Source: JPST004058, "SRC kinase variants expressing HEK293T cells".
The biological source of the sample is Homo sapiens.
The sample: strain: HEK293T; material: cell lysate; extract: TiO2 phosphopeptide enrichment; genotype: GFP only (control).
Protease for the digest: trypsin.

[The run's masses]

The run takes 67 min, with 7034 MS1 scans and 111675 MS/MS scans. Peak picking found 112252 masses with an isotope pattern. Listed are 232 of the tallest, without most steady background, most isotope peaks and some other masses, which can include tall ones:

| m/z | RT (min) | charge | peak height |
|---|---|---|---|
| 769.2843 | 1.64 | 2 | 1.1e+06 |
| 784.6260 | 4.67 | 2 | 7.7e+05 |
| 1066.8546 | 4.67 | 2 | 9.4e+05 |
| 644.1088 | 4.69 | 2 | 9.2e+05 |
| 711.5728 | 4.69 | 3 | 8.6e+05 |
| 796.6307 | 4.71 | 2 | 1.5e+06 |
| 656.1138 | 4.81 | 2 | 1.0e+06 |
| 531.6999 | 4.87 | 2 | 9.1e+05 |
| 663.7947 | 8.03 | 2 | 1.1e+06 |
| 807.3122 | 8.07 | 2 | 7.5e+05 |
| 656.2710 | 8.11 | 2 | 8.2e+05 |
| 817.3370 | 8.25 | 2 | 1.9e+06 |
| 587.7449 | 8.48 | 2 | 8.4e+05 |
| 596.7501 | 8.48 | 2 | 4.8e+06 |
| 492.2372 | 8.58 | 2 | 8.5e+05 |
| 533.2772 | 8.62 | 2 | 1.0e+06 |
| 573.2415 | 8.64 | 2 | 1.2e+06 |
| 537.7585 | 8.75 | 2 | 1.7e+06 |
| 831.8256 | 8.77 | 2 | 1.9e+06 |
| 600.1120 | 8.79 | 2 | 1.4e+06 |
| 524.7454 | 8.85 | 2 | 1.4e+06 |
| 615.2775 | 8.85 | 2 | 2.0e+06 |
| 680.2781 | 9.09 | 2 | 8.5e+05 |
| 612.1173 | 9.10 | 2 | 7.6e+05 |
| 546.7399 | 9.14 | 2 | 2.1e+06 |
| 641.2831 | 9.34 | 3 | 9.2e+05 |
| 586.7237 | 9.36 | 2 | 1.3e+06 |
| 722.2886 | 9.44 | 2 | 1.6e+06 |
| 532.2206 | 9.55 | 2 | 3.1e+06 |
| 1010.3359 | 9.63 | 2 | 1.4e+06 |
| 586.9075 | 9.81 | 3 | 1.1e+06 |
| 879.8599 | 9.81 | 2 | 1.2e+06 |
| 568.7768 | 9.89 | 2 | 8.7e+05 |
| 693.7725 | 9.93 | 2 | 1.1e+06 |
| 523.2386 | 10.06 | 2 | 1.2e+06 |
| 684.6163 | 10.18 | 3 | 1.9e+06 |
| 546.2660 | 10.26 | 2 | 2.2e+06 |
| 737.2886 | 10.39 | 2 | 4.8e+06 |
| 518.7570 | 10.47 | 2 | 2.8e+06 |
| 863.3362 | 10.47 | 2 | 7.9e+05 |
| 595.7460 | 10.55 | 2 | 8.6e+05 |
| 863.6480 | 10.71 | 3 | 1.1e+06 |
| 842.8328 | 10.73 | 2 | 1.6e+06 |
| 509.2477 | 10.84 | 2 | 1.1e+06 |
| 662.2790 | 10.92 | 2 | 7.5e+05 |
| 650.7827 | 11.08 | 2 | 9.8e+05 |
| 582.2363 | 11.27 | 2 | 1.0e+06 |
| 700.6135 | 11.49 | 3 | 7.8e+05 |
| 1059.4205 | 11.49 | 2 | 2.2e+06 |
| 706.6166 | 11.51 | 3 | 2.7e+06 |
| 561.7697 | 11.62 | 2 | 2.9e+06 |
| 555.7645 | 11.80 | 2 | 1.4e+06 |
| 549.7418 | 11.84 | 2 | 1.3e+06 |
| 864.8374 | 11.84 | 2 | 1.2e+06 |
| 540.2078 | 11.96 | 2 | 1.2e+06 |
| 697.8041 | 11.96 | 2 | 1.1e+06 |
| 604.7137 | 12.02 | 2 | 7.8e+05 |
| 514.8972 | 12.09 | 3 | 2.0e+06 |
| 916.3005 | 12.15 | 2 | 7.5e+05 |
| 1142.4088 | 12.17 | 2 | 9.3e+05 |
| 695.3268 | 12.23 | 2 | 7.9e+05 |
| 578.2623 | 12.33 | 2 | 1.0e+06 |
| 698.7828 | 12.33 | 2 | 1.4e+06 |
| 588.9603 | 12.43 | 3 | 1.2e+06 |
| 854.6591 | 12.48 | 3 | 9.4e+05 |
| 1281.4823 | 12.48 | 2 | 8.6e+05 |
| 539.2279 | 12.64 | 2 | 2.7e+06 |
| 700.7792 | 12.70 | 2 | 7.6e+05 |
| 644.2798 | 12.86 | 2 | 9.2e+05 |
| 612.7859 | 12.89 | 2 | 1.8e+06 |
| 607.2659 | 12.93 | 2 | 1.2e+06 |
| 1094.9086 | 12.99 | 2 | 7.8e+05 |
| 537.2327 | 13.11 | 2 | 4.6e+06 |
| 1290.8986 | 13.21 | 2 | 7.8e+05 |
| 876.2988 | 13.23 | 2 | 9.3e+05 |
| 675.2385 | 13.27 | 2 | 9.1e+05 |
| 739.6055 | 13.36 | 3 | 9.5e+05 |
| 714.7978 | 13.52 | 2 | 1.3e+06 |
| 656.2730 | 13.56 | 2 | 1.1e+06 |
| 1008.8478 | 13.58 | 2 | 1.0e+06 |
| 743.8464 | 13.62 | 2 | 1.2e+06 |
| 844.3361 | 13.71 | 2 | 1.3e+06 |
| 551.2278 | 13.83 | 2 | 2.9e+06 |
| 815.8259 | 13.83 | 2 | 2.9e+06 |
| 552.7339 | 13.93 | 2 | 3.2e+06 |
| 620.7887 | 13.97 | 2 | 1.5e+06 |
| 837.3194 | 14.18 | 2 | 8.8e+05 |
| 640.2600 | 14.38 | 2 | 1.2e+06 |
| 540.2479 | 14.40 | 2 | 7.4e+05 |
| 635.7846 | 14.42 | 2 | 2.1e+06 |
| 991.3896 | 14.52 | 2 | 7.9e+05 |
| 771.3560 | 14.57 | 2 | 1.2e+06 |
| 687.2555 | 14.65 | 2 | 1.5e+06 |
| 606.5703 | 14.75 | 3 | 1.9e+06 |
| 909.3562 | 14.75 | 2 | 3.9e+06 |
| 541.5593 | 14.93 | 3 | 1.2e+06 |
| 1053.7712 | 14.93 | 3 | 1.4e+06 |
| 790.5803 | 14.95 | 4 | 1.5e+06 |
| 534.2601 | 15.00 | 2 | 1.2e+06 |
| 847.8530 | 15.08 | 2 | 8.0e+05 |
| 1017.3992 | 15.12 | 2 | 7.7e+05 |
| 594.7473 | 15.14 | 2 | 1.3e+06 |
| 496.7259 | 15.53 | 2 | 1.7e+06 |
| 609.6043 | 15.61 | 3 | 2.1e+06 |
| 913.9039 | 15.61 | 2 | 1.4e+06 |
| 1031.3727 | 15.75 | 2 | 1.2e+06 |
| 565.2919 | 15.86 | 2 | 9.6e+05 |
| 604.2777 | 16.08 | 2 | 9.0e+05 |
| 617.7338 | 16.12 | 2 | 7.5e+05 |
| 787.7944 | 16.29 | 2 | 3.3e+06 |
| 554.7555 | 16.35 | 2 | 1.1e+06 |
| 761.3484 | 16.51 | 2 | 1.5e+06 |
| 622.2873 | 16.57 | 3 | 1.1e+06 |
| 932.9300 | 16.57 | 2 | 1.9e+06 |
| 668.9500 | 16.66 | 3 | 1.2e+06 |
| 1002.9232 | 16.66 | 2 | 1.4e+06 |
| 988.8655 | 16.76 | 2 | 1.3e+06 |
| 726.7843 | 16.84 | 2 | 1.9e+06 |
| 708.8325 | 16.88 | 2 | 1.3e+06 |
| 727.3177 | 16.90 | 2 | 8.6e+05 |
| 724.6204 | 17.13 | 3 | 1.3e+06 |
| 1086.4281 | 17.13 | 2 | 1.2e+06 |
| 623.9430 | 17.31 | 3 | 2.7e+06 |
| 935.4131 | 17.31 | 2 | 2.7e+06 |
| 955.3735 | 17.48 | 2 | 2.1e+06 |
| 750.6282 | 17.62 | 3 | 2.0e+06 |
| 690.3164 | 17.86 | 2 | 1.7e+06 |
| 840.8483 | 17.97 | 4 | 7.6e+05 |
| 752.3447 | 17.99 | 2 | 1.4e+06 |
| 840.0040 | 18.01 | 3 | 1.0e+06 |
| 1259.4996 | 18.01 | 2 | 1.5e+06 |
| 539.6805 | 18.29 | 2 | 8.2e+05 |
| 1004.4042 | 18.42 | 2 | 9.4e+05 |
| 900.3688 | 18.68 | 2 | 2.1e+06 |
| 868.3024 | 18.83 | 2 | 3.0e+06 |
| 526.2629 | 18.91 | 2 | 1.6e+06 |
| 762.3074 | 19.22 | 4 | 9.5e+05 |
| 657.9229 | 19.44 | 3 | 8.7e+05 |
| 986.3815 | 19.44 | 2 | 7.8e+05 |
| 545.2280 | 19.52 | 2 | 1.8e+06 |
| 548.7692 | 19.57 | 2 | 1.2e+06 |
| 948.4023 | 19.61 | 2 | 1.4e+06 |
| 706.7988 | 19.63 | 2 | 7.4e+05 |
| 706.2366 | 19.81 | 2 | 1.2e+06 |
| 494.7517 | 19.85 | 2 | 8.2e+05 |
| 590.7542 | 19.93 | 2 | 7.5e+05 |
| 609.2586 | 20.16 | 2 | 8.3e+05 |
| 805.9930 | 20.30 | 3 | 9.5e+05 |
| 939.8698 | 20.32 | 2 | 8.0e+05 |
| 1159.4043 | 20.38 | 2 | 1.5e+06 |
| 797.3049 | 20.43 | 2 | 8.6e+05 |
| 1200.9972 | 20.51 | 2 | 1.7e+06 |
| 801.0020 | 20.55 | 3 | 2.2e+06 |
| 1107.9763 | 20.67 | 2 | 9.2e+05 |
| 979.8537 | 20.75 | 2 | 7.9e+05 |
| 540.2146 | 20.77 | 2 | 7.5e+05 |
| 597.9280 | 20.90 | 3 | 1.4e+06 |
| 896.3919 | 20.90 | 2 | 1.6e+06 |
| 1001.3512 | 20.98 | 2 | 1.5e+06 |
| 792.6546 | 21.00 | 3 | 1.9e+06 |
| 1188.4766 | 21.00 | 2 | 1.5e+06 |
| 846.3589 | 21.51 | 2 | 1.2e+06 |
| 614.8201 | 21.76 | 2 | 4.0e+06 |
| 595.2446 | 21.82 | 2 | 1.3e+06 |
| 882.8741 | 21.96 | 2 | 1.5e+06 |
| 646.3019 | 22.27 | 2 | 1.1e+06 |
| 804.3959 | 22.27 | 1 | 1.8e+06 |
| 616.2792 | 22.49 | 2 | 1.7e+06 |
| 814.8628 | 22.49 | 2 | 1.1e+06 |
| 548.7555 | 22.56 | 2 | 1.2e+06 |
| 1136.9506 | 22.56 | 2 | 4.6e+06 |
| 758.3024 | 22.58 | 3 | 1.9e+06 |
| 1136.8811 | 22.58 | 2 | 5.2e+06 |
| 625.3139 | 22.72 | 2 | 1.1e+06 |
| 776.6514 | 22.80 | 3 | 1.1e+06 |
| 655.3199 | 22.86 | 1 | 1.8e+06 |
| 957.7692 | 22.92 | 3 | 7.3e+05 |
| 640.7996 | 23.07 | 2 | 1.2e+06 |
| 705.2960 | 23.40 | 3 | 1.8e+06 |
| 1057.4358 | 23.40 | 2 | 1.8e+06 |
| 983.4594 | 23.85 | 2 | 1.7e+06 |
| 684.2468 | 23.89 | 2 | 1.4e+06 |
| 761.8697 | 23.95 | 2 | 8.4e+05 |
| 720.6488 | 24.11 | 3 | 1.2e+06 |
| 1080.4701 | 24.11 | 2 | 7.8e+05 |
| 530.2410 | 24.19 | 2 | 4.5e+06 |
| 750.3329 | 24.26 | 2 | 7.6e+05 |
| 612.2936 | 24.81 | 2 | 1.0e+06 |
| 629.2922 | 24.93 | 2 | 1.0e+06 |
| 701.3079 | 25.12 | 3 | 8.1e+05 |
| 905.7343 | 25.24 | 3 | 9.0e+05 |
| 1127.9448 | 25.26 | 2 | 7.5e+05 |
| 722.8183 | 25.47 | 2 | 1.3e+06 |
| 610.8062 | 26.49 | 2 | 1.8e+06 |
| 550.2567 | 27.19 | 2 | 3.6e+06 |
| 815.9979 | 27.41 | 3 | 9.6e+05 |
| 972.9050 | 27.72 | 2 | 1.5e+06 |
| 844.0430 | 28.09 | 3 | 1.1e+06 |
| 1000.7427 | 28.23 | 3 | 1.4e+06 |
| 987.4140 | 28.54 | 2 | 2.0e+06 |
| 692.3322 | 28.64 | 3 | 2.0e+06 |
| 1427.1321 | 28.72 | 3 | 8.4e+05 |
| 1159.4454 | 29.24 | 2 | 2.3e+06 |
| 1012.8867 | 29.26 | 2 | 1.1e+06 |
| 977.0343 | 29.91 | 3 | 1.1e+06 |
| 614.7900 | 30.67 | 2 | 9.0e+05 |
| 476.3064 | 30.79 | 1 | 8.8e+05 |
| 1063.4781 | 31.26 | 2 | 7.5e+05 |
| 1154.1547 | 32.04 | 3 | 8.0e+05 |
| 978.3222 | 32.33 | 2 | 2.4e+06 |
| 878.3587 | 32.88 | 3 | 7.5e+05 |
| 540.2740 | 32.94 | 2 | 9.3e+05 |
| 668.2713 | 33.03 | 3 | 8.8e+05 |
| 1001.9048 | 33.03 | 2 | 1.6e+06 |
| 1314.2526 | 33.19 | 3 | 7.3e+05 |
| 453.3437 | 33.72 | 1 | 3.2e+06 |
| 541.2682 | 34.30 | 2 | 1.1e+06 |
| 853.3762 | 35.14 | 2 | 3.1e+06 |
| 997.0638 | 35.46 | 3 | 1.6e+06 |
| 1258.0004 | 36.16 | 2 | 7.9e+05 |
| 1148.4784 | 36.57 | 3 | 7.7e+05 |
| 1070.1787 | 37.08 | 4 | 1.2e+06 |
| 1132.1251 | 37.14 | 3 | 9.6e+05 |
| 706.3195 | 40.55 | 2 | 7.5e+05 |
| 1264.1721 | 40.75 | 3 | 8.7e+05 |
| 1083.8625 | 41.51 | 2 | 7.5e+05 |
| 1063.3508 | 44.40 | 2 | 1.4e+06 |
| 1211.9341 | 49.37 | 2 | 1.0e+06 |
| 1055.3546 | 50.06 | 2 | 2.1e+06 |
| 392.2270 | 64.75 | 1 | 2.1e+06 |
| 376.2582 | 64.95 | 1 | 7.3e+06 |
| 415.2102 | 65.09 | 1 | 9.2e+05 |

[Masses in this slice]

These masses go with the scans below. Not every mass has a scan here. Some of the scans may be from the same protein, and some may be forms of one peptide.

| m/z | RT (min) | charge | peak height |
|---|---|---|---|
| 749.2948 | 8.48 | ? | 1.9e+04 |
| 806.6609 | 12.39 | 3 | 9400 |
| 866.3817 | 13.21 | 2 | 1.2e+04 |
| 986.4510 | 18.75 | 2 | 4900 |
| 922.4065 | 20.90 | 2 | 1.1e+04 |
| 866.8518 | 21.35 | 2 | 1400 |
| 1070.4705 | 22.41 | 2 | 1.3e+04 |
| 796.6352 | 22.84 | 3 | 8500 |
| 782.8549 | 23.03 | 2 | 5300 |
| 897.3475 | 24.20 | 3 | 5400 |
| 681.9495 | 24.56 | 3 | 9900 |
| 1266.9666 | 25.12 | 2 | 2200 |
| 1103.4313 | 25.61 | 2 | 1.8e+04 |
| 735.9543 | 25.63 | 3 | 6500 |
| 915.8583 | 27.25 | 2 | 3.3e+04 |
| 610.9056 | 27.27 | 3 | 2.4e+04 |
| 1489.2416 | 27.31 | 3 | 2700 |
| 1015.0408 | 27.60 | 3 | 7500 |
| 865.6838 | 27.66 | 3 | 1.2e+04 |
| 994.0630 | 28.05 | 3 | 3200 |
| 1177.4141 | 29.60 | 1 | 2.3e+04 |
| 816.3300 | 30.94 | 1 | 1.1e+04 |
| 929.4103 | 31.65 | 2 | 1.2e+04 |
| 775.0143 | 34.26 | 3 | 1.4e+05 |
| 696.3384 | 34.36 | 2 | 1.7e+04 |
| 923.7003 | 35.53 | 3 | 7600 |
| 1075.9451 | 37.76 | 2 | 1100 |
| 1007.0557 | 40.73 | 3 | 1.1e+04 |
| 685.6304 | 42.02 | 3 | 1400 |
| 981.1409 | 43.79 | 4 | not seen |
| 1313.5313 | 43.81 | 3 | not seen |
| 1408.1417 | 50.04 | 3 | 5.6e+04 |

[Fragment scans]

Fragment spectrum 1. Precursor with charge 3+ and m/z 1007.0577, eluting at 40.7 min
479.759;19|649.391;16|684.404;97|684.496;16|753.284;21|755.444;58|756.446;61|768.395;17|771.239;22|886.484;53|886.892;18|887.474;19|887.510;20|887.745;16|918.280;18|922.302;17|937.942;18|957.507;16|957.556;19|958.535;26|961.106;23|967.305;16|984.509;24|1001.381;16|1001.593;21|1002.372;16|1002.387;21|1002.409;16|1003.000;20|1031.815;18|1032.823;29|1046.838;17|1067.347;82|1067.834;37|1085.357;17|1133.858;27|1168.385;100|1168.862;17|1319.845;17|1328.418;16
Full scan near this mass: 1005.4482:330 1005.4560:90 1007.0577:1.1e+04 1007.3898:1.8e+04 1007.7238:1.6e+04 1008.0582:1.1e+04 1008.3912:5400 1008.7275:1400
Annotated peaks:
684.404	y6
755.444	y7 +A
886.484	y8 +M
957.507	y9 +A
967.305	b17^2
1031.815	b18^2 +E
1067.347	b19^2 +A
1168.385	b21^2 +MA
1001.381	precursor-17^3
Proposed sequence: HS[Phospho]MMGDDEDAC[Carbamidomethyl]SDTEATEAMAPDILAR
Certainty: tentative
Could also be: HSMMGDDEDAC[Carbamidomethyl]S[Phospho]DTEATEAMAPDILAR (doubtful)
Localization is not certain.
Protein: Protein phosphatase inhibitor 2 (PPP1R2, P41236), if the peptide is right

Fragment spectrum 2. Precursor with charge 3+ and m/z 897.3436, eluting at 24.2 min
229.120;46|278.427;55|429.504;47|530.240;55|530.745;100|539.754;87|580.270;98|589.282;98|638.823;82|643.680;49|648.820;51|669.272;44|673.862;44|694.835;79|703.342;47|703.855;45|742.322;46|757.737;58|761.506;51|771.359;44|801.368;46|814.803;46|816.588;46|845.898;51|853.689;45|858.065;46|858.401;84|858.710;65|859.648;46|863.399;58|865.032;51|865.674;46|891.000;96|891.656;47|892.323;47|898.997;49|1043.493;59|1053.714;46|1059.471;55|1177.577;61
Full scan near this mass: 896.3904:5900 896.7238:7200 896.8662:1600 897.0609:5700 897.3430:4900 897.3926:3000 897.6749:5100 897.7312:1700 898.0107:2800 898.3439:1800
Annotated peaks:
863.399	b7
539.754	b9^2 +NT
1177.577	b10 +V
589.282	b10^2
638.823	b11^2 +V
703.342	b12^2 +E
892.323	y8-98
530.745	b9-18^2
580.270	b10-18^2
694.835	b12-17^2
891.656	precursor-17^3
Proposed sequence: RN[Deamidated]NVTNYNTVVET[Phospho]NSDS[Phospho]DDEDK
Certainty: doubtful
Could also be: RNN[Deamidated]VTNYNTVVET[Phospho]NSDS[Phospho]DDEDK (doubtful); RNNVTN[Deamidated]YNTVVET[Phospho]NSDS[Phospho]DDEDK (doubtful)
Protein: Zinc finger E-box-binding homeobox 1 (ZEB1, P37275), if the peptide is right

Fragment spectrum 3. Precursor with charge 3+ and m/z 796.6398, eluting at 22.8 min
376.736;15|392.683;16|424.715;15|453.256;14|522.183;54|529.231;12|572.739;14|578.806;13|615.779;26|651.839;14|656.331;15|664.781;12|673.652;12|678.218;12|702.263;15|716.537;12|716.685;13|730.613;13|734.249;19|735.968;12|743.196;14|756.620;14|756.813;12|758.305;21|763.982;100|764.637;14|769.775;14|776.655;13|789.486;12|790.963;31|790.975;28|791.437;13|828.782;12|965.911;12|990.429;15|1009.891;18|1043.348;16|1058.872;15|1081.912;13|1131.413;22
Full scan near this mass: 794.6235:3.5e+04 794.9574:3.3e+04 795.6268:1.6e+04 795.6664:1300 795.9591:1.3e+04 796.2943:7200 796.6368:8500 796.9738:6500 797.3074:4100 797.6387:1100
Annotated peaks: no assignments
Proposed sequence: unassigned

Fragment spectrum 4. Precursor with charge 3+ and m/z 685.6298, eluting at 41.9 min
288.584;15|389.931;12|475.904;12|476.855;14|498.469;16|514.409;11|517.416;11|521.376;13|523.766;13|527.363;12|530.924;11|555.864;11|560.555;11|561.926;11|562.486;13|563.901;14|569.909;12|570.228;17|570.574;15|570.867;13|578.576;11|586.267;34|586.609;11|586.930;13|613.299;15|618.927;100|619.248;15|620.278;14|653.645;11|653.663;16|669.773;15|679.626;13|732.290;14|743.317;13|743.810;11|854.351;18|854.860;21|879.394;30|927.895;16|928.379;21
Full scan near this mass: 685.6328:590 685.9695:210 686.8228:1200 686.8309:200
Annotated peaks:
732.290	y11^2
854.351	y13^2 +PF
927.895	y14^2 +F
618.927	y14^3
679.626	precursor-18^3
854.860	y13^2 isotope
Proposed sequence: TVFPFSYQES[Phospho]PPRS[Phospho]PR
Certainty: doubtful
Could also be: TVFPFS[Phospho]YQESPPRS[Phospho]PR (doubtful); TVFPFSY[Phospho]QESPPRS[Phospho]PR (doubtful); TVFPFS[Phospho]YQES[Phospho]PPRSPR (doubtful)
Localization is not certain.
Protein: 5'-AMP-activated protein kinase subunit gamma-2 (PRKAG2, Q9UGJ0), if the peptide is right

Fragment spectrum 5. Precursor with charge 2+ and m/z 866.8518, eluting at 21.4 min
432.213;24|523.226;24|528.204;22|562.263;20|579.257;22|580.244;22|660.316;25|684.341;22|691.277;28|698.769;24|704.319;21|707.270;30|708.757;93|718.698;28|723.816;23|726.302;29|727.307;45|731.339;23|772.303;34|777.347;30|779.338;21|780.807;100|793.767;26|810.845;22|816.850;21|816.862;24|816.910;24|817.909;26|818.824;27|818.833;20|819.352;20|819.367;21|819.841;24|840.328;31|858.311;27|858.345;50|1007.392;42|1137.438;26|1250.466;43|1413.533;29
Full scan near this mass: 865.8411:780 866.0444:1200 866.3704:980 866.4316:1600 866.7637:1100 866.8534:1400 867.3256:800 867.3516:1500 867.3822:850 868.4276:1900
Annotated peaks:
432.213	y3 +EQR
777.347	y6 +SEE
1007.392	y8 +DD
1250.466	y10 +NE
1413.533	y11 +Y
707.270	y11^2
780.807	y12^2 +F
726.302	b6
698.769	y11-17^2
772.303	y12-17^2
579.257	b5-18
580.244	b5-17
858.345	precursor-17^2
Proposed sequence: TAFYNEDDSEEEQR
Certainty: fairly confident
Could also be: none close
Protein: PH-interacting protein (PHIP, Q8WWQ0)

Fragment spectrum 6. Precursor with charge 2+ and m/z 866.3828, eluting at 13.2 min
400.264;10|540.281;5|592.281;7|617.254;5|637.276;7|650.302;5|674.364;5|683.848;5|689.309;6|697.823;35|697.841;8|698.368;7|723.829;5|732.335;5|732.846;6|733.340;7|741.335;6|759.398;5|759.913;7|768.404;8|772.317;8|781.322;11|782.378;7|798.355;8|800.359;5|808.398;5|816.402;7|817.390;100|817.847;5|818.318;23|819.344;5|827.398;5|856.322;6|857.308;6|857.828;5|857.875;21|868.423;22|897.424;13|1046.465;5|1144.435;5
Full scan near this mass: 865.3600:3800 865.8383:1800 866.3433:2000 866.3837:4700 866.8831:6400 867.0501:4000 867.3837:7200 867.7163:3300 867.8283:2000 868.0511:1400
Annotated peaks:
400.264	y3 +PKR
741.335	y6 +SSS[Phospho]
798.355	y7 +G
897.424	y8 +V
697.823	y13^2
781.322	y14^2 +S[Phospho]
637.276	y5-17
689.309	y13-17^2
732.335	y14-98^2
772.317	y14-18^2
818.318	b8-17
817.390	precursor-98^2
857.875	precursor-17^2
Proposed sequence: VAS[Phospho]PSQGQVGSSS[Phospho]PKR
Certainty: leaning
Could also be: VAS[Phospho]PSQGQVGSS[Phospho]SPKR (doubtful); VAS[Phospho]PSQGQVGS[Phospho]SSPKR (doubtful)
Localization is not certain.
Protein: Plakophilin-4 (PKP4, Q99569)

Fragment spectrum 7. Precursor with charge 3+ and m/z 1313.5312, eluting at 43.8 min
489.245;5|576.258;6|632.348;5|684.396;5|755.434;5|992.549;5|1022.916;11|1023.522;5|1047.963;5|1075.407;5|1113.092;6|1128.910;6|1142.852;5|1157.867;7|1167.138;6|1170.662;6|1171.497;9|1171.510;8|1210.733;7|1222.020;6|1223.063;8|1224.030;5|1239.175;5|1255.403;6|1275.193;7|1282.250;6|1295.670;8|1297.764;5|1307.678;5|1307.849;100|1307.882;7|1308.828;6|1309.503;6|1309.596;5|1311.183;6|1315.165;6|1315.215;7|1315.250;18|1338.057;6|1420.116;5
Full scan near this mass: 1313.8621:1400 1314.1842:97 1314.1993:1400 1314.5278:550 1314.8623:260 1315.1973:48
Annotated peaks:
684.396	y6
755.434	y7 +A
Proposed sequence: IDEPSTPYHSMMGDDEDAC[Carbamidomethyl]SDTEAT[Phospho]EAM[Oxidation]APDILAR with an M+1 precursor
Certainty: doubtful
Could also be: IDEPST[Phospho]PYHSMMGDDEDAC[Carbamidomethyl]SDTEATEAM[Oxidation]APDILAR with an M+1 precursor (doubtful); IDEPS[Phospho]TPYHSMMGDDEDAC[Carbamidomethyl]SDTEATEAM[Oxidation]APDILAR with an M+1 precursor (doubtful); IDEPSTPYHSMMGDDEDAC[Carbamidomethyl]S[Phospho]DTEATEAM[Oxidation]APDILAR with an M+1 precursor (doubtful)
Localization is not certain.
Protein: Protein phosphatase inhibitor 2 (PPP1R2, P41236), if the peptide is right

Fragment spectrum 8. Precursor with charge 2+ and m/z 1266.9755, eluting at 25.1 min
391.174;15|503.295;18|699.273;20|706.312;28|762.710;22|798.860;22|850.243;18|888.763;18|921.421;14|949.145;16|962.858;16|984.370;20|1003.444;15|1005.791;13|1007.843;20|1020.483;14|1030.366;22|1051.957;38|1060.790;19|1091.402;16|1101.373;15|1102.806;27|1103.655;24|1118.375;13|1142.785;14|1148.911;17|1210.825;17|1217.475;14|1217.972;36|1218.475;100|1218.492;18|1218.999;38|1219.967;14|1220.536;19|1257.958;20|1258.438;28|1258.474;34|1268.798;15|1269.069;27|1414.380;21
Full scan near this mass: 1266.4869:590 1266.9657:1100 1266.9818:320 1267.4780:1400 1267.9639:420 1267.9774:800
Annotated peaks:
1414.380	y11
706.312	b6
921.421	b8 +NT
1020.483	b9 +V
1003.444	b9-17
1217.972	precursor-98^2
1257.958	precursor-18^2
1258.438	precursor-17^2
1218.475	precursor-98^2 isotope
Proposed sequence: NNVTNYNTVVETNS[Phospho]DS[Phospho]DDEDK
Certainty: doubtful
Could also be: NNVTNYNTVVET[Phospho]NSDS[Phospho]DDEDK (doubtful); NNVTNYNTVVET[Phospho]NS[Phospho]DSDDEDK (doubtful)
Localization is not certain.
Protein: Zinc finger E-box-binding homeobox 1 (ZEB1, P37275), if the peptide is right

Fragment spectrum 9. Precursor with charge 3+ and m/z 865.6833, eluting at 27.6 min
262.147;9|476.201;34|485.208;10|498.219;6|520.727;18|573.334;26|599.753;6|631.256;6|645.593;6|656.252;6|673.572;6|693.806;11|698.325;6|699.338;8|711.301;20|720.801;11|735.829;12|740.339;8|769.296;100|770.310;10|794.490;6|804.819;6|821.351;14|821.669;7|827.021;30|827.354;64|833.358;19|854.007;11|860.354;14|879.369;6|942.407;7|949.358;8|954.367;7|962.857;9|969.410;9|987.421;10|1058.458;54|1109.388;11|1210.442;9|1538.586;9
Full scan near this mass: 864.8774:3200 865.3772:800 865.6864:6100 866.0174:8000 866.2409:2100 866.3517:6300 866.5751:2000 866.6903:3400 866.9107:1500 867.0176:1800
Annotated peaks:
262.147	y2 +SR
573.334	y5 +PTL
740.339	y6 +S[Phospho]
827.354	y7 +S
942.407	y8 +D
1109.388	y9 +S[Phospho]
1210.442	y10 +T
656.252	y11^2 +T
769.296	y13^2 +PE
804.819	y14^2 +A
949.358	y17^2 +DSS
498.219	b5
698.325	b7 +SI
987.421	b10 +DSS
1058.458	b11 +A
969.410	b10-18
485.208	b10-18^2
520.727	b11-18^2
879.369	b18-98^2
962.857	b19-98^2
Proposed sequence: HTGMASIDSSAPETTS[Phospho]DSS[Phospho]PTLSR
Certainty: leaning
Could also be: HTGMASIDSSAPETTSDS[Phospho]S[Phospho]PTLSR (doubtful); HTGMASIDSSAPETT[Phospho]SDSS[Phospho]PTLSR (doubtful)
Localization is not certain.
Protein: Zinc finger SWIM domain-containing protein 8 (ZSWIM8, A7E2V4)

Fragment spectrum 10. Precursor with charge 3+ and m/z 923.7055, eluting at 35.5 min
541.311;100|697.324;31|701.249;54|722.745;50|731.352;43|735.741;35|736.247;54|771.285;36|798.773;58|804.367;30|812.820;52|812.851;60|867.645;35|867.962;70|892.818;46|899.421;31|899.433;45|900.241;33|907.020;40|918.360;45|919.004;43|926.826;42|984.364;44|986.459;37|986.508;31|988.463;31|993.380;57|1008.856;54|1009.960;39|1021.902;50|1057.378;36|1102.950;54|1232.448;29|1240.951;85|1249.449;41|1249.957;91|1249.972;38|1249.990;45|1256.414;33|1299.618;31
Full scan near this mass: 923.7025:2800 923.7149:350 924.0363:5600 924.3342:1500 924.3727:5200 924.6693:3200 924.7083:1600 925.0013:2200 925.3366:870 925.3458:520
Annotated peaks:
541.311	y5
899.421	y8 +NED
986.459	y9 +S
1299.618	y12 +VDV
735.741	b12^2
1057.378	b18^2
1249.449	b22^2
1009.960	y18-18^2
926.826	b16-18^2
1240.951	b22-17^2
736.247	b12^2 isotope
1249.957	b22^2 isotope
Proposed sequence: YDS[Phospho]DGDKS[Phospho]DDLVVDVSNEDPATPR
Certainty: leaning
Could also be: Y[Phospho]DS[Phospho]DGDKSDDLVVDVSNEDPATPR (doubtful)
Localization is not certain.
Protein: Transducin-like enhancer protein 3 (TLE3, Q04726)

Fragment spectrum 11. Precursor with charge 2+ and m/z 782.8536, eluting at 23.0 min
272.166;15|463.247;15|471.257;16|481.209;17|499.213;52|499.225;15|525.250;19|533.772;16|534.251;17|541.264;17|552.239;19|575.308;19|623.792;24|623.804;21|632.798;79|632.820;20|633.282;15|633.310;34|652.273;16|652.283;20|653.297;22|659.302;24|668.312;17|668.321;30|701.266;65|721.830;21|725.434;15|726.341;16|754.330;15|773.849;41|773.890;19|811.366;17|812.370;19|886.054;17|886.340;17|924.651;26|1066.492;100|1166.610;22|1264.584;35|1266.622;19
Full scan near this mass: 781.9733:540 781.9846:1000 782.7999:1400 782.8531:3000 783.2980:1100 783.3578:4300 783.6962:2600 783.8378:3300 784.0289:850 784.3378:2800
Annotated peaks:
811.366	y7
1066.492	y10 +PGT
1264.584	y12 +PT
632.798	y12^2
668.321	y13^2 +A
499.213	b5
653.297	b7 +PG
754.330	b8 +T
1166.610	y12-98
623.792	y12-18^2
659.302	y13-18^2
481.209	b5-18
726.341	a8
773.849	precursor-18^2
541.264	internal PTPGTS
Proposed sequence: NDAPTPGTSTT[Phospho]PGLR
Certainty: leaning
Could also be: NDAPTPGTST[Phospho]TPGLR (doubtful); NDAPTPGTS[Phospho]TTPGLR (doubtful)
Localization is not certain.
Protein: Transducin-like enhancer protein 3 (TLE3, Q04726)

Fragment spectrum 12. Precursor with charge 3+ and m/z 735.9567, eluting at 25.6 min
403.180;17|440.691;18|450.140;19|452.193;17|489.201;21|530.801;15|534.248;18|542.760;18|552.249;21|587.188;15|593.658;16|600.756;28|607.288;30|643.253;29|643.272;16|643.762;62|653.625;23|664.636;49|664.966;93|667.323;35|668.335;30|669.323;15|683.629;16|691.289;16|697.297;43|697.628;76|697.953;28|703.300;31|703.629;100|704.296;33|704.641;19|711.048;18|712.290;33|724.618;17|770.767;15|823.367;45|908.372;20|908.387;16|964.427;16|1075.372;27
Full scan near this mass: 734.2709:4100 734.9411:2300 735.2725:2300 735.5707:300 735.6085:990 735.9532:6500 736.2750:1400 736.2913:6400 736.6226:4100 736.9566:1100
Annotated peaks:
607.288	y5
908.372	y8 +GDE
1075.372	y9 +S[Phospho]
643.253	y11^2 +PL
667.323	b6
489.201	y9-98^2
823.367	b8-98
600.756	b11-98^2
703.300	precursor-98^3
Proposed sequence: HNSNITSS[Phospho]PLS[Phospho]GDENNMTK
Certainty: tentative
Could also be: HNSNITS[Phospho]SPLS[Phospho]GDENNMTK (doubtful)
Localization is not certain.
Protein: Rho GTPase-activating protein 11A (ARHGAP11A, Q6P4F7)

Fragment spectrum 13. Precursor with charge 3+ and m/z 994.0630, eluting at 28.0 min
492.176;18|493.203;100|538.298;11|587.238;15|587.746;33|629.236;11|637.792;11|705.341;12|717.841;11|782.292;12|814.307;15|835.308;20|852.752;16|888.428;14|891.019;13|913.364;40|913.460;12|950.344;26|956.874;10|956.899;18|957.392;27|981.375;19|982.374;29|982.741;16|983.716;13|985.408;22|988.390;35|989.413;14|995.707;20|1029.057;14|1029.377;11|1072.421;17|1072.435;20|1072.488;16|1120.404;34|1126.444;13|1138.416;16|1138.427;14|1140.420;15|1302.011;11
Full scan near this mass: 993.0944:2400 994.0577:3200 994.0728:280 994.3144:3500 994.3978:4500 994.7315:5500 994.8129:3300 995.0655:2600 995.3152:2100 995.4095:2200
Annotated peaks: no assignments
Proposed sequence: unidentified

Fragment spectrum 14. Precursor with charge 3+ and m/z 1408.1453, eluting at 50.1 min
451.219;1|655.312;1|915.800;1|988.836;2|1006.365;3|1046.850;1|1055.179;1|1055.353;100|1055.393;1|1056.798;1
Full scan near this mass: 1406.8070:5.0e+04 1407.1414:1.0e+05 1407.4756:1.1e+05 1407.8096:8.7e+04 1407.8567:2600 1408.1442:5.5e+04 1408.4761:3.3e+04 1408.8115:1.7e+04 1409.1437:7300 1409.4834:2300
Annotated peaks: no assignments
Proposed sequence: unassigned

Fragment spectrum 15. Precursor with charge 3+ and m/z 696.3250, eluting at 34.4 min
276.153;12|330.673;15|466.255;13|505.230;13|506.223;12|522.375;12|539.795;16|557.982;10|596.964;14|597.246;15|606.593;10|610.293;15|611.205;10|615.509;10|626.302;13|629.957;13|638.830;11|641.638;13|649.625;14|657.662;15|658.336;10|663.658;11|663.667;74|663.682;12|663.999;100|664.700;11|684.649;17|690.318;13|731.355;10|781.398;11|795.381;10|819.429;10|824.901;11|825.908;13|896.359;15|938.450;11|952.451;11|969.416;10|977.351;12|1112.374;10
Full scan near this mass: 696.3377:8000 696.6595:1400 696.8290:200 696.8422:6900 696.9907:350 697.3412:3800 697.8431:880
Annotated peaks:
276.153	y2 +EK
781.398	y14^2
824.901	y15^2 +S
938.450	y18-98^2
663.667	precursor-98^3
690.318	precursor-18^3
663.999	precursor-98^3 isotope
Proposed sequence: LS[Phospho]SASTGKPPLSVEDDFEK
Certainty: doubtful
Could also be: LSS[Phospho]ASTGKPPLSVEDDFEK (doubtful); LSSASTGKPPLS[Phospho]VEDDFEK (doubtful)
Localization is not certain.
Protein: Zinc finger CCCH domain-containing protein 11A (ZC3H11A, O75152) (or a close relative), if the peptide is right

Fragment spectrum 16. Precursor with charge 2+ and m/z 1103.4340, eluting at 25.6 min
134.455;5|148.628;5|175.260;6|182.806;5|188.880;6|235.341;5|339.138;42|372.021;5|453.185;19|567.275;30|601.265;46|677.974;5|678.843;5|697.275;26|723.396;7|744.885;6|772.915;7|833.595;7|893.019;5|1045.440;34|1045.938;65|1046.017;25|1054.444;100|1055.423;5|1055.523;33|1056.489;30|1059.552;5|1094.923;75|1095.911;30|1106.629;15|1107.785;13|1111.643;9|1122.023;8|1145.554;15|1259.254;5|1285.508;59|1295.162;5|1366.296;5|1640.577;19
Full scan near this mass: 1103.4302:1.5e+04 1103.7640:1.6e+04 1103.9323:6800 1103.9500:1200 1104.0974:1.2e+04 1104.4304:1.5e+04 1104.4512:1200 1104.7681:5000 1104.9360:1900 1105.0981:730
Annotated peaks:
1285.508	y11
1640.577	y14 +TSS[Phospho]
339.138	b3 +HNS
453.185	b4 +N
1054.444	precursor-98^2
1094.923	precursor-17^2
Proposed sequence: HNSNITSS[Phospho]PLSGDENNMT[Phospho]K
Certainty: doubtful
Could also be: HNSNITSS[Phospho]PLS[Phospho]GDENNMTK (doubtful)
Localization is not certain.
Protein: Rho GTPase-activating protein 11A (ARHGAP11A, Q6P4F7), if the peptide is right

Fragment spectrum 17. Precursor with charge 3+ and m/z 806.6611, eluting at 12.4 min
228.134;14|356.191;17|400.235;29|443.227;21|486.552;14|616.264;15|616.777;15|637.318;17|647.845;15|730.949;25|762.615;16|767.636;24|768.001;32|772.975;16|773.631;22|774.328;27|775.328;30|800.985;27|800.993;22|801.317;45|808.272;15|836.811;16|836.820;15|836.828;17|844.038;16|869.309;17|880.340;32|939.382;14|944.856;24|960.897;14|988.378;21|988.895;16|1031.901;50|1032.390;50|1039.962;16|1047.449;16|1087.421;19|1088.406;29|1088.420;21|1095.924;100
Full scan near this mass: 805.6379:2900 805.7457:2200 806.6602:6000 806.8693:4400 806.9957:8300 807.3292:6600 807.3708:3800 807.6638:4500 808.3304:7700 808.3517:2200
Annotated peaks:
400.235	y4
836.820	y15^2
880.340	y16^2 +S
944.856	y17^2 +E
988.378	y18^2 +S
1031.901	y19^2 +S
1095.924	y20^2 +Q
730.949	y20^3
228.134	b2 +VQ
356.191	b3 +Q
443.227	b4 +S
939.382	y18-98^2
1087.421	y20-17^2
960.897	b18-98^2
800.985	precursor-17^3
801.317	precursor-17^3 isotope
Proposed sequence: VQQSSESSTSS[Phospho]PSQHEAT[Phospho]PGAR
Certainty: tentative
Could also be: VQQSSESSTS[Phospho]SPSQHEAT[Phospho]PGAR (doubtful); VQQSSESSTSSPS[Phospho]QHEAT[Phospho]PGAR (doubtful); VQQSSESS[Phospho]TSSPSQHEAT[Phospho]PGAR (doubtful)
Localization is not certain.
Protein: Zinc finger CCCH domain-containing protein 11A (ZC3H11A, O75152) (or a close relative), if the peptide is right

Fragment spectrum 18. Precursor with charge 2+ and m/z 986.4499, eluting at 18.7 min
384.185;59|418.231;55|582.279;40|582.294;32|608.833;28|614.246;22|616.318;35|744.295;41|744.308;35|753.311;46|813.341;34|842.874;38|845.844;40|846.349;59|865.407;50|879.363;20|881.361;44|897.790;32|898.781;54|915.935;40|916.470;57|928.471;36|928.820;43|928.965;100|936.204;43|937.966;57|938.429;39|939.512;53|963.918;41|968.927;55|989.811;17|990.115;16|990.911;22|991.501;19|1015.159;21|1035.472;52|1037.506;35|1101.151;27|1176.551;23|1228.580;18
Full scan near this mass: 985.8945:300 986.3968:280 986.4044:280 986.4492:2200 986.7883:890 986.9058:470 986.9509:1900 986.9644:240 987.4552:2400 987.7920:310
Annotated peaks:
418.231	y4
938.429	y10
1037.506	y11 +V
582.294	b6-98
Proposed sequence: KDAPTS[Phospho]PASVASSSSTPSSK
Certainty: doubtful
Could also be: KDAPTSPAS[Phospho]VASSSSTPSSK (doubtful); KDAPT[Phospho]SPASVASSSSTPSSK (doubtful)
Localization is not certain.
Protein: Transducin-like enhancer protein 3 (TLE3, Q04726), if the peptide is right

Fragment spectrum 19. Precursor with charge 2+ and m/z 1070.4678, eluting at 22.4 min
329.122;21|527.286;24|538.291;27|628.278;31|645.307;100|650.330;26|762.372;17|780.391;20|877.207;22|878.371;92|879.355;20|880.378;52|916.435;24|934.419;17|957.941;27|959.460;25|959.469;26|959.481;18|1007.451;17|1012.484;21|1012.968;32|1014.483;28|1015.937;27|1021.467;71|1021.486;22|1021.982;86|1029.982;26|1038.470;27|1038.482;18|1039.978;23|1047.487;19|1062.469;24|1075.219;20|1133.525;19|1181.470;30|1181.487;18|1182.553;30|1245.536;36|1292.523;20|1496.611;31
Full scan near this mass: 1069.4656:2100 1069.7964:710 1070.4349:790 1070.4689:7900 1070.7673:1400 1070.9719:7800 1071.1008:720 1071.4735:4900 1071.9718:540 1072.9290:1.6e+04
Annotated peaks:
527.286	y5
878.371	y8 +PSS[Phospho]
1181.470	y11 +SSE
645.307	b6
959.460	b9 +SVQ
1133.525	b11 +SS
780.391	y8-98
1292.523	y12-17
329.122	b3-18
628.278	b6-17
1245.536	b12-17
1021.486	precursor-98^2
1038.470	precursor-64^2
Proposed sequence: M[Oxidation]QAGQISVQSSEPSS[Phospho]PEPGK
Certainty: leaning
Could also be: M[Oxidation]QAGQISVQSSEPS[Phospho]SPEPGK (doubtful)
Localization is not certain.
Protein: Zinc finger E-box-binding homeobox 1 (ZEB1, P37275)

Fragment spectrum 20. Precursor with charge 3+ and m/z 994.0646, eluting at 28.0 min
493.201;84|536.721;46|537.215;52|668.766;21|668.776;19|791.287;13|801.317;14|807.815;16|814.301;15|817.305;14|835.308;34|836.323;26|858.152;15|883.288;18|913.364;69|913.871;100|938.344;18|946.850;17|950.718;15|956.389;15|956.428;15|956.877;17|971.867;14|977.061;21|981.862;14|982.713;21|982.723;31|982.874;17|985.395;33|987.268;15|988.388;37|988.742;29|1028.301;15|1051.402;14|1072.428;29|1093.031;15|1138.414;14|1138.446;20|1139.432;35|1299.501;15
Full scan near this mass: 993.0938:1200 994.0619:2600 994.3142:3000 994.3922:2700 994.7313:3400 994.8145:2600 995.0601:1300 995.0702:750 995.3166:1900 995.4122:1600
Annotated peaks: no assignments
Proposed sequence: unassigned

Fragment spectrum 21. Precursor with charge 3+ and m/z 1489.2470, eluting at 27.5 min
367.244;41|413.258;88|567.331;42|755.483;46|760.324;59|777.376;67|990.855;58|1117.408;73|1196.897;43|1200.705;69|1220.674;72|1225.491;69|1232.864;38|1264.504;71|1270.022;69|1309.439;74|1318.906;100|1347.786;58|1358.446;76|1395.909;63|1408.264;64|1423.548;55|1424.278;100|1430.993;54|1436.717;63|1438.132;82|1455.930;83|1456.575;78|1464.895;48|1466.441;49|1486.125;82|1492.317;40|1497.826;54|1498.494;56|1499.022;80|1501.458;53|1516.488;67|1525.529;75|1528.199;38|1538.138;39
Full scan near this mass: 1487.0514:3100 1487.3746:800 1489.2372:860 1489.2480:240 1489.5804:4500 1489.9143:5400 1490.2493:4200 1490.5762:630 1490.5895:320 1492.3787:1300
Annotated peaks: no assignments
Proposed sequence: no confident match

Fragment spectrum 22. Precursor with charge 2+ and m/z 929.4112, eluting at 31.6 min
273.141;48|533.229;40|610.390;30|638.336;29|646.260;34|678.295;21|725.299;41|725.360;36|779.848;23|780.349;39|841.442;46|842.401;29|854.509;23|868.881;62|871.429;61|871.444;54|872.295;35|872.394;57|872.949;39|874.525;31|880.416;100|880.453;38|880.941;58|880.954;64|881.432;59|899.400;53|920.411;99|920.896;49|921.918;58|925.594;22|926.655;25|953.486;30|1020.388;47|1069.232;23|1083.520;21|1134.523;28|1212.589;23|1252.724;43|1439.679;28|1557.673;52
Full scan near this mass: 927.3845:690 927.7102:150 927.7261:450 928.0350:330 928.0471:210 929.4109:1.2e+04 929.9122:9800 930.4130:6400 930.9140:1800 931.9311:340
Annotated peaks:
638.336	y5
725.360	y6 +S
1212.589	y11
1557.673	y14 +TED
872.394	y15^2 +W
646.260	b5
1020.388	b9
854.509	y9-98
273.141	a2
880.416	precursor-98^2
920.411	precursor-18^2
920.896	precursor-17^2
Proposed sequence: NWTEDMEGGISS[Phospho]PVKK
Certainty: leaning
Could also be: NWTEDMEGGIS[Phospho]SPVKK (doubtful)
Localization is not certain.
Protein: Nuclear factor 1 C-type (NFIC, P08651)

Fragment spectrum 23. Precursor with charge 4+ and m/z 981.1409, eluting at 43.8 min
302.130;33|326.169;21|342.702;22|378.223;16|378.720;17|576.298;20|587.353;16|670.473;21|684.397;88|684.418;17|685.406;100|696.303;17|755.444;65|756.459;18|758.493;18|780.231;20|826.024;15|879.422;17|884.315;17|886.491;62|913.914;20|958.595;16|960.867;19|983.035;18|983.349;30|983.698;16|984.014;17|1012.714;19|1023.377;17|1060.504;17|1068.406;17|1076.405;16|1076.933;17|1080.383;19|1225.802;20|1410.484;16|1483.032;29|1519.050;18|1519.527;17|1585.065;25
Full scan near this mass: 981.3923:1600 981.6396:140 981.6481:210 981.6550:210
Annotated peaks:
587.353	y5
684.397	y6 +P
342.702	y6^2
755.444	y7 +A
378.223	y7^2
886.491	y8 +M
960.867	b17^2
1076.405	b19^2 +AC[Carbamidomethyl]
1483.032	b26^2
Proposed sequence: IDEPSTPYHSMMGDDEDAC[Carbamidomethyl]SDTEAT[Phospho]EAMAPDILAR
Certainty: doubtful
Could also be: IDEPSTPYHSMMGDDEDAC[Carbamidomethyl]S[Phospho]DTEATEAMAPDILAR (doubtful); IDEPST[Phospho]PYHSMMGDDEDAC[Carbamidomethyl]SDTEATEAMAPDILAR (doubtful); IDEPSTPYHSMMGDDEDAC[Carbamidomethyl]SDT[Phospho]EATEAMAPDILAR (doubtful)
Localization is not certain.
Protein: Protein phosphatase inhibitor 2 (PPP1R2, P41236), if the peptide is right

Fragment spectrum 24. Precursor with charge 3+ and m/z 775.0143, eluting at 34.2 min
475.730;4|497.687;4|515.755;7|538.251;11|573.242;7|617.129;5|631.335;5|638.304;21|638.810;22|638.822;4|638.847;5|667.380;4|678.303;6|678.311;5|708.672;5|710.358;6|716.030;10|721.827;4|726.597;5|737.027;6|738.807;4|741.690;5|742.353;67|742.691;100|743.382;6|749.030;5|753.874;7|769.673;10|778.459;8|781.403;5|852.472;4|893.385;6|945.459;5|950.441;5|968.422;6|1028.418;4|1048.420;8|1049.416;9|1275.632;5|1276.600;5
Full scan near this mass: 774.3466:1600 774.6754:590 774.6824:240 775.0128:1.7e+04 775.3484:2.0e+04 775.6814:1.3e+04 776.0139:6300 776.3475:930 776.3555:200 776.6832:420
Annotated peaks:
538.251	y4
968.422	y8
1275.632	y11 +PPL
638.304	y11^2
781.403	y14^2 +TGK
1048.420	b9
573.242	b10^2 +P
678.311	b12^2 +PL
721.827	b13^2 +S
893.385	b16^2 +VED
950.441	b9-98
475.730	b9-98^2
742.353	precursor-98^3
638.810	y11^2 isotope
742.691	precursor-98^3 isotope
1049.416	b9 isotope
Proposed sequence: RLSS[Phospho]AS[Phospho]TGKPPLSVEDDFEK
Certainty: doubtful
Could also be: RLS[Phospho]SAS[Phospho]TGKPPLSVEDDFEK (doubtful); RLS[Phospho]S[Phospho]ASTGKPPLSVEDDFEK (doubtful); RLSS[Phospho]AST[Phospho]GKPPLSVEDDFEK (doubtful)
Localization is not certain.
Protein: Zinc finger CCCH domain-containing protein 11A (ZC3H11A, O75152) (or a close relative), if the peptide is right

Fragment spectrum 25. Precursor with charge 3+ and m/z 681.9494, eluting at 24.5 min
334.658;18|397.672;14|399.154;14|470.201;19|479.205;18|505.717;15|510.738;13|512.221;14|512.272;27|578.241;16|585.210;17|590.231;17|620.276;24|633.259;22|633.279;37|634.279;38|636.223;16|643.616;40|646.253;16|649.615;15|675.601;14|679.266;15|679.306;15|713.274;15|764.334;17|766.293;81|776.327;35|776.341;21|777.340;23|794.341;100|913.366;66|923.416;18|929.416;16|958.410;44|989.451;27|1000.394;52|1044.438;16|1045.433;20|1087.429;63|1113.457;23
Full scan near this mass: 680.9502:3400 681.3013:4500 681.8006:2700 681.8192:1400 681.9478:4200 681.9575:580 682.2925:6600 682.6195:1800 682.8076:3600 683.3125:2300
Annotated peaks:
679.266	y5
766.293	y6 +S
913.366	y7 +F
1000.394	y8 +S
1087.429	y9 +S
620.276	b5
794.341	b7 +SS
397.672	b7^2
479.205	b8^2 +Y
1044.438	b9 +S
334.658	y6-98^2
989.451	y9-98
776.327	b7-18
470.201	b8-18^2
1113.457	b10-18
1045.433	b9 isotope
Proposed sequence: GRENYSSYSSFSS[Phospho]PHMK
Certainty: fairly confident
Could also be: none close
Protein: DBIRD complex subunit ZNF326 (ZNF326, Q5BKZ1)

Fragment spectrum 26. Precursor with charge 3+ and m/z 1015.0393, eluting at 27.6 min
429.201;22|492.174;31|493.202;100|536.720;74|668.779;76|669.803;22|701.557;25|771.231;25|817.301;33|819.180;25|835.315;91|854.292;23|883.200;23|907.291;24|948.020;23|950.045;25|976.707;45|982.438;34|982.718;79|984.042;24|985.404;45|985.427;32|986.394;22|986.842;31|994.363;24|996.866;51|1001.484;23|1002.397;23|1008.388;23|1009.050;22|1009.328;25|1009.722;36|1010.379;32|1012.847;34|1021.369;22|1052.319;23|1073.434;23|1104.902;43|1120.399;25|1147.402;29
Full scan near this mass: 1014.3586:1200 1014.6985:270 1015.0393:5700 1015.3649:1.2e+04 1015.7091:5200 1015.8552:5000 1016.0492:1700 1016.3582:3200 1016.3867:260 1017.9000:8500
Annotated peaks: no assignments
Proposed sequence: none found

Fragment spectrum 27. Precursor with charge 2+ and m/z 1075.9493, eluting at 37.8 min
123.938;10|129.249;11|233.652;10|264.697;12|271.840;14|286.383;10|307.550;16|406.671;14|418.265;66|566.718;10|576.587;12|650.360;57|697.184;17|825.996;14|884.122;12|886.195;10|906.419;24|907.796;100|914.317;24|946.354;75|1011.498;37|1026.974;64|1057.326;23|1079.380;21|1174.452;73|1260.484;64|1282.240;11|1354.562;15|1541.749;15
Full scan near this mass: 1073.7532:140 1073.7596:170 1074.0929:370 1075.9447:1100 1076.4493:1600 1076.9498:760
Annotated peaks:
418.265	y4
650.360	y6 +TM
1174.452	b10
1354.562	y12-18
1026.974	precursor-98^2
Proposed sequence: SASEFQELDS[Phospho]PDDTMGTIK
Certainty: tentative
Could also be: none close
Protein: Mitogen-activated protein kinase kinase kinase kinase 2 (MAP4K2, Q12851), if the peptide is right

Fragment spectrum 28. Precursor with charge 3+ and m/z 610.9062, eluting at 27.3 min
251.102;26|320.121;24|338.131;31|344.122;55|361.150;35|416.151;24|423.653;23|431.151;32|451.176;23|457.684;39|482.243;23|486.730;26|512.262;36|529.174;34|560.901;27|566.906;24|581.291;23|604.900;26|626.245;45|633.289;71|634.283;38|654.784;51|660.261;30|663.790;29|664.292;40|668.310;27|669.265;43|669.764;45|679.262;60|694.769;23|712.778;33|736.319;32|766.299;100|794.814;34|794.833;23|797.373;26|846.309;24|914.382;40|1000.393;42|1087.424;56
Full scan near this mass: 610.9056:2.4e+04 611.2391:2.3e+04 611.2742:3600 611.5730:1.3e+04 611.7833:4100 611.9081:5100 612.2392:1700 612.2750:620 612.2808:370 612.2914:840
Relative to scan 25, this peptide measures about 213.13 Da lighter. Recurring here: that scan's y5, y6, y8 and y9.
Annotated peaks:
512.262	y4
679.262	y5 +S[Phospho]
766.299	y6 +S
1000.393	y8 +SF
1087.424	y9 +S
669.265	y11^2 +SY
712.778	y12^2 +S
581.291	y5-98
668.310	y6-98
660.261	y11-18^2
663.790	y12-98^2
604.900	precursor-18^3
320.121	internal YSS-18
338.131	internal YSS
664.292	y12-98^2 isotope
669.764	y11^2 isotope
Proposed sequence: ENYSSYSSFSS[Phospho]PHMK
Certainty: confident
Could also be: none close
Protein: DBIRD complex subunit ZNF326 (ZNF326, Q5BKZ1)

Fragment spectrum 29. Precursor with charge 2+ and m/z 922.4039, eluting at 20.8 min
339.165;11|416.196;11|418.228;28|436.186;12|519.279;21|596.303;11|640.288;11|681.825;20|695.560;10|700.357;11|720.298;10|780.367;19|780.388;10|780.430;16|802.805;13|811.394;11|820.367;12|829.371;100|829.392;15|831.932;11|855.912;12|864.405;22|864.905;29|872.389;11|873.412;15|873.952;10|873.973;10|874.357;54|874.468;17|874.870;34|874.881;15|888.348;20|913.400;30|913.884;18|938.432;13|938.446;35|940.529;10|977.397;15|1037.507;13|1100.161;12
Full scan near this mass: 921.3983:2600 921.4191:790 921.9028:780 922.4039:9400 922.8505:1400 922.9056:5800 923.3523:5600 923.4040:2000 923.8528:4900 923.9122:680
Annotated peaks:
418.228	y4
519.279	y5 +T
780.367	y8 +SSS
938.446	y10 +AS
1037.507	y11 +V
829.371	y17^2
864.905	y18^2 +A
977.397	b10
780.388	y17-98^2
820.367	y17-18^2
888.348	b9-18
873.412	precursor-98^2
913.400	precursor-18^2
913.884	precursor-17^2
Proposed sequence: DAPTS[Phospho]PASVASSSSTPSSK
Certainty: leaning
Could also be: DAPTSPAS[Phospho]VASSSSTPSSK (doubtful); DAPT[Phospho]SPASVASSSSTPSSK (doubtful)
Localization is not certain.
Protein: Transducin-like enhancer protein 3 (TLE3, Q04726)

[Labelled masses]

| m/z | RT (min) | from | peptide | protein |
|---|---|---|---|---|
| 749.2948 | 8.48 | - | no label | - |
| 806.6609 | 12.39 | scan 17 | VQQSSESSTSS[Phospho]PSQHEAT[Phospho]PGAR (only a guess) | ZC3H11A (or a close relative), if the peptide is right |
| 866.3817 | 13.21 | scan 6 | VAS[Phospho]PSQGQVGSSS[Phospho]PKR (site uncertain) | PKP4 |
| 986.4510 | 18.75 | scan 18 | KDAPTS[Phospho]PASVASSSSTPSSK (only a guess) | TLE3, if the peptide is right |
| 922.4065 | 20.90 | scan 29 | DAPTS[Phospho]PASVASSSSTPSSK (site uncertain) | TLE3 |
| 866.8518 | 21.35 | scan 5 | TAFYNEDDSEEEQR | PHIP |
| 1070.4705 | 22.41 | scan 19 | M[Oxidation]QAGQISVQSSEPSS[Phospho]PEPGK (site uncertain) | ZEB1 |
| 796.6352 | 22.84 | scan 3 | no label | - |
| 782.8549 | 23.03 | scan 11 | NDAPTPGTSTT[Phospho]PGLR (site uncertain) | TLE3 |
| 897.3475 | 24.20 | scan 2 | RN[Deamidated]NVTNYNTVVET[Phospho]NSDS[Phospho]DDEDK (only a guess) | ZEB1, if the peptide is right |
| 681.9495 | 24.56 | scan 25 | GRENYSSYSSFSS[Phospho]PHMK | ZNF326 |
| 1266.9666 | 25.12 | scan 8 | NNVTNYNTVVETNS[Phospho]DS[Phospho]DDEDK (only a guess) | ZEB1, if the peptide is right |
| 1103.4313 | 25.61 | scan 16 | HNSNITSS[Phospho]PLSGDENNMT[Phospho]K (only a guess) | ARHGAP11A, if the peptide is right |
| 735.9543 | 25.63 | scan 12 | HNSNITSS[Phospho]PLS[Phospho]GDENNMTK (site uncertain) | ARHGAP11A |
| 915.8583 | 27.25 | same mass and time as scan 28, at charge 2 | ENYSSYSSFSS[Phospho]PHMK | ZNF326 |
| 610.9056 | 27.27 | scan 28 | ENYSSYSSFSS[Phospho]PHMK | ZNF326 |
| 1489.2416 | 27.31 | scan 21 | no label | - |
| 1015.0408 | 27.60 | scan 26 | no label | - |
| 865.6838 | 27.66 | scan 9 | HTGMASIDSSAPETTS[Phospho]DSS[Phospho]PTLSR (site uncertain) | ZSWIM8 |
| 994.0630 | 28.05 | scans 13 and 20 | no label | - |
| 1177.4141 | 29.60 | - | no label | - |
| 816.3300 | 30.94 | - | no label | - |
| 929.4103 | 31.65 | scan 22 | NWTEDMEGGISS[Phospho]PVKK (site uncertain) | NFIC |
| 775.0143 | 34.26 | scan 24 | RLSS[Phospho]AS[Phospho]TGKPPLSVEDDFEK (only a guess) | ZC3H11A (or a close relative), if the peptide is right |
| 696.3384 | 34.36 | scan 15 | LS[Phospho]SASTGKPPLSVEDDFEK (only a guess) | ZC3H11A (or a close relative), if the peptide is right |
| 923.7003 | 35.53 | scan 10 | YDS[Phospho]DGDKS[Phospho]DDLVVDVSNEDPATPR (site uncertain) | TLE3 |
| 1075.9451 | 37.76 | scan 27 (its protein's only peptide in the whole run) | SASEFQELDS[Phospho]PDDTMGTIK (uncertain) | MAP4K2, if the peptide is right (rests on one peptide) |
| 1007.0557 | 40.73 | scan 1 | HS[Phospho]MMGDDEDAC[Carbamidomethyl]SDTEATEAMAPDILAR (only a guess) | PPP1R2, if the peptide is right |
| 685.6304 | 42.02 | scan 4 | TVFPFSYQES[Phospho]PPRS[Phospho]PR (only a guess) | PRKAG2, if the peptide is right |
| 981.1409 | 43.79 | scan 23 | IDEPSTPYHSMMGDDEDAC[Carbamidomethyl]SDTEAT[Phospho]EAMAPDILAR (only a guess) | PPP1R2, if the peptide is right |
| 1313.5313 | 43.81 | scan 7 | IDEPSTPYHSMMGDDEDAC[Carbamidomethyl]SDTEAT[Phospho]EAM[Oxidation]APDILAR with an M+1 precursor (only a guess) | PPP1R2, if the peptide is right |
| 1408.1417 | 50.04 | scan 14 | no label | - |

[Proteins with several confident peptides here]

- Scans 10, 11 and 29: 3 peptides of Transducin-like enhancer protein 3 (TLE3, Q04726). These scans cover residues 238-261, 282-300 and 324-338 of its 772 residues. Scan 18 may belong here too.
- Scans 25 and 28: 2 peptides of DBIRD complex subunit ZNF326 (ZNF326, Q5BKZ1). These scans cover residues 150-166 of its 582 residues.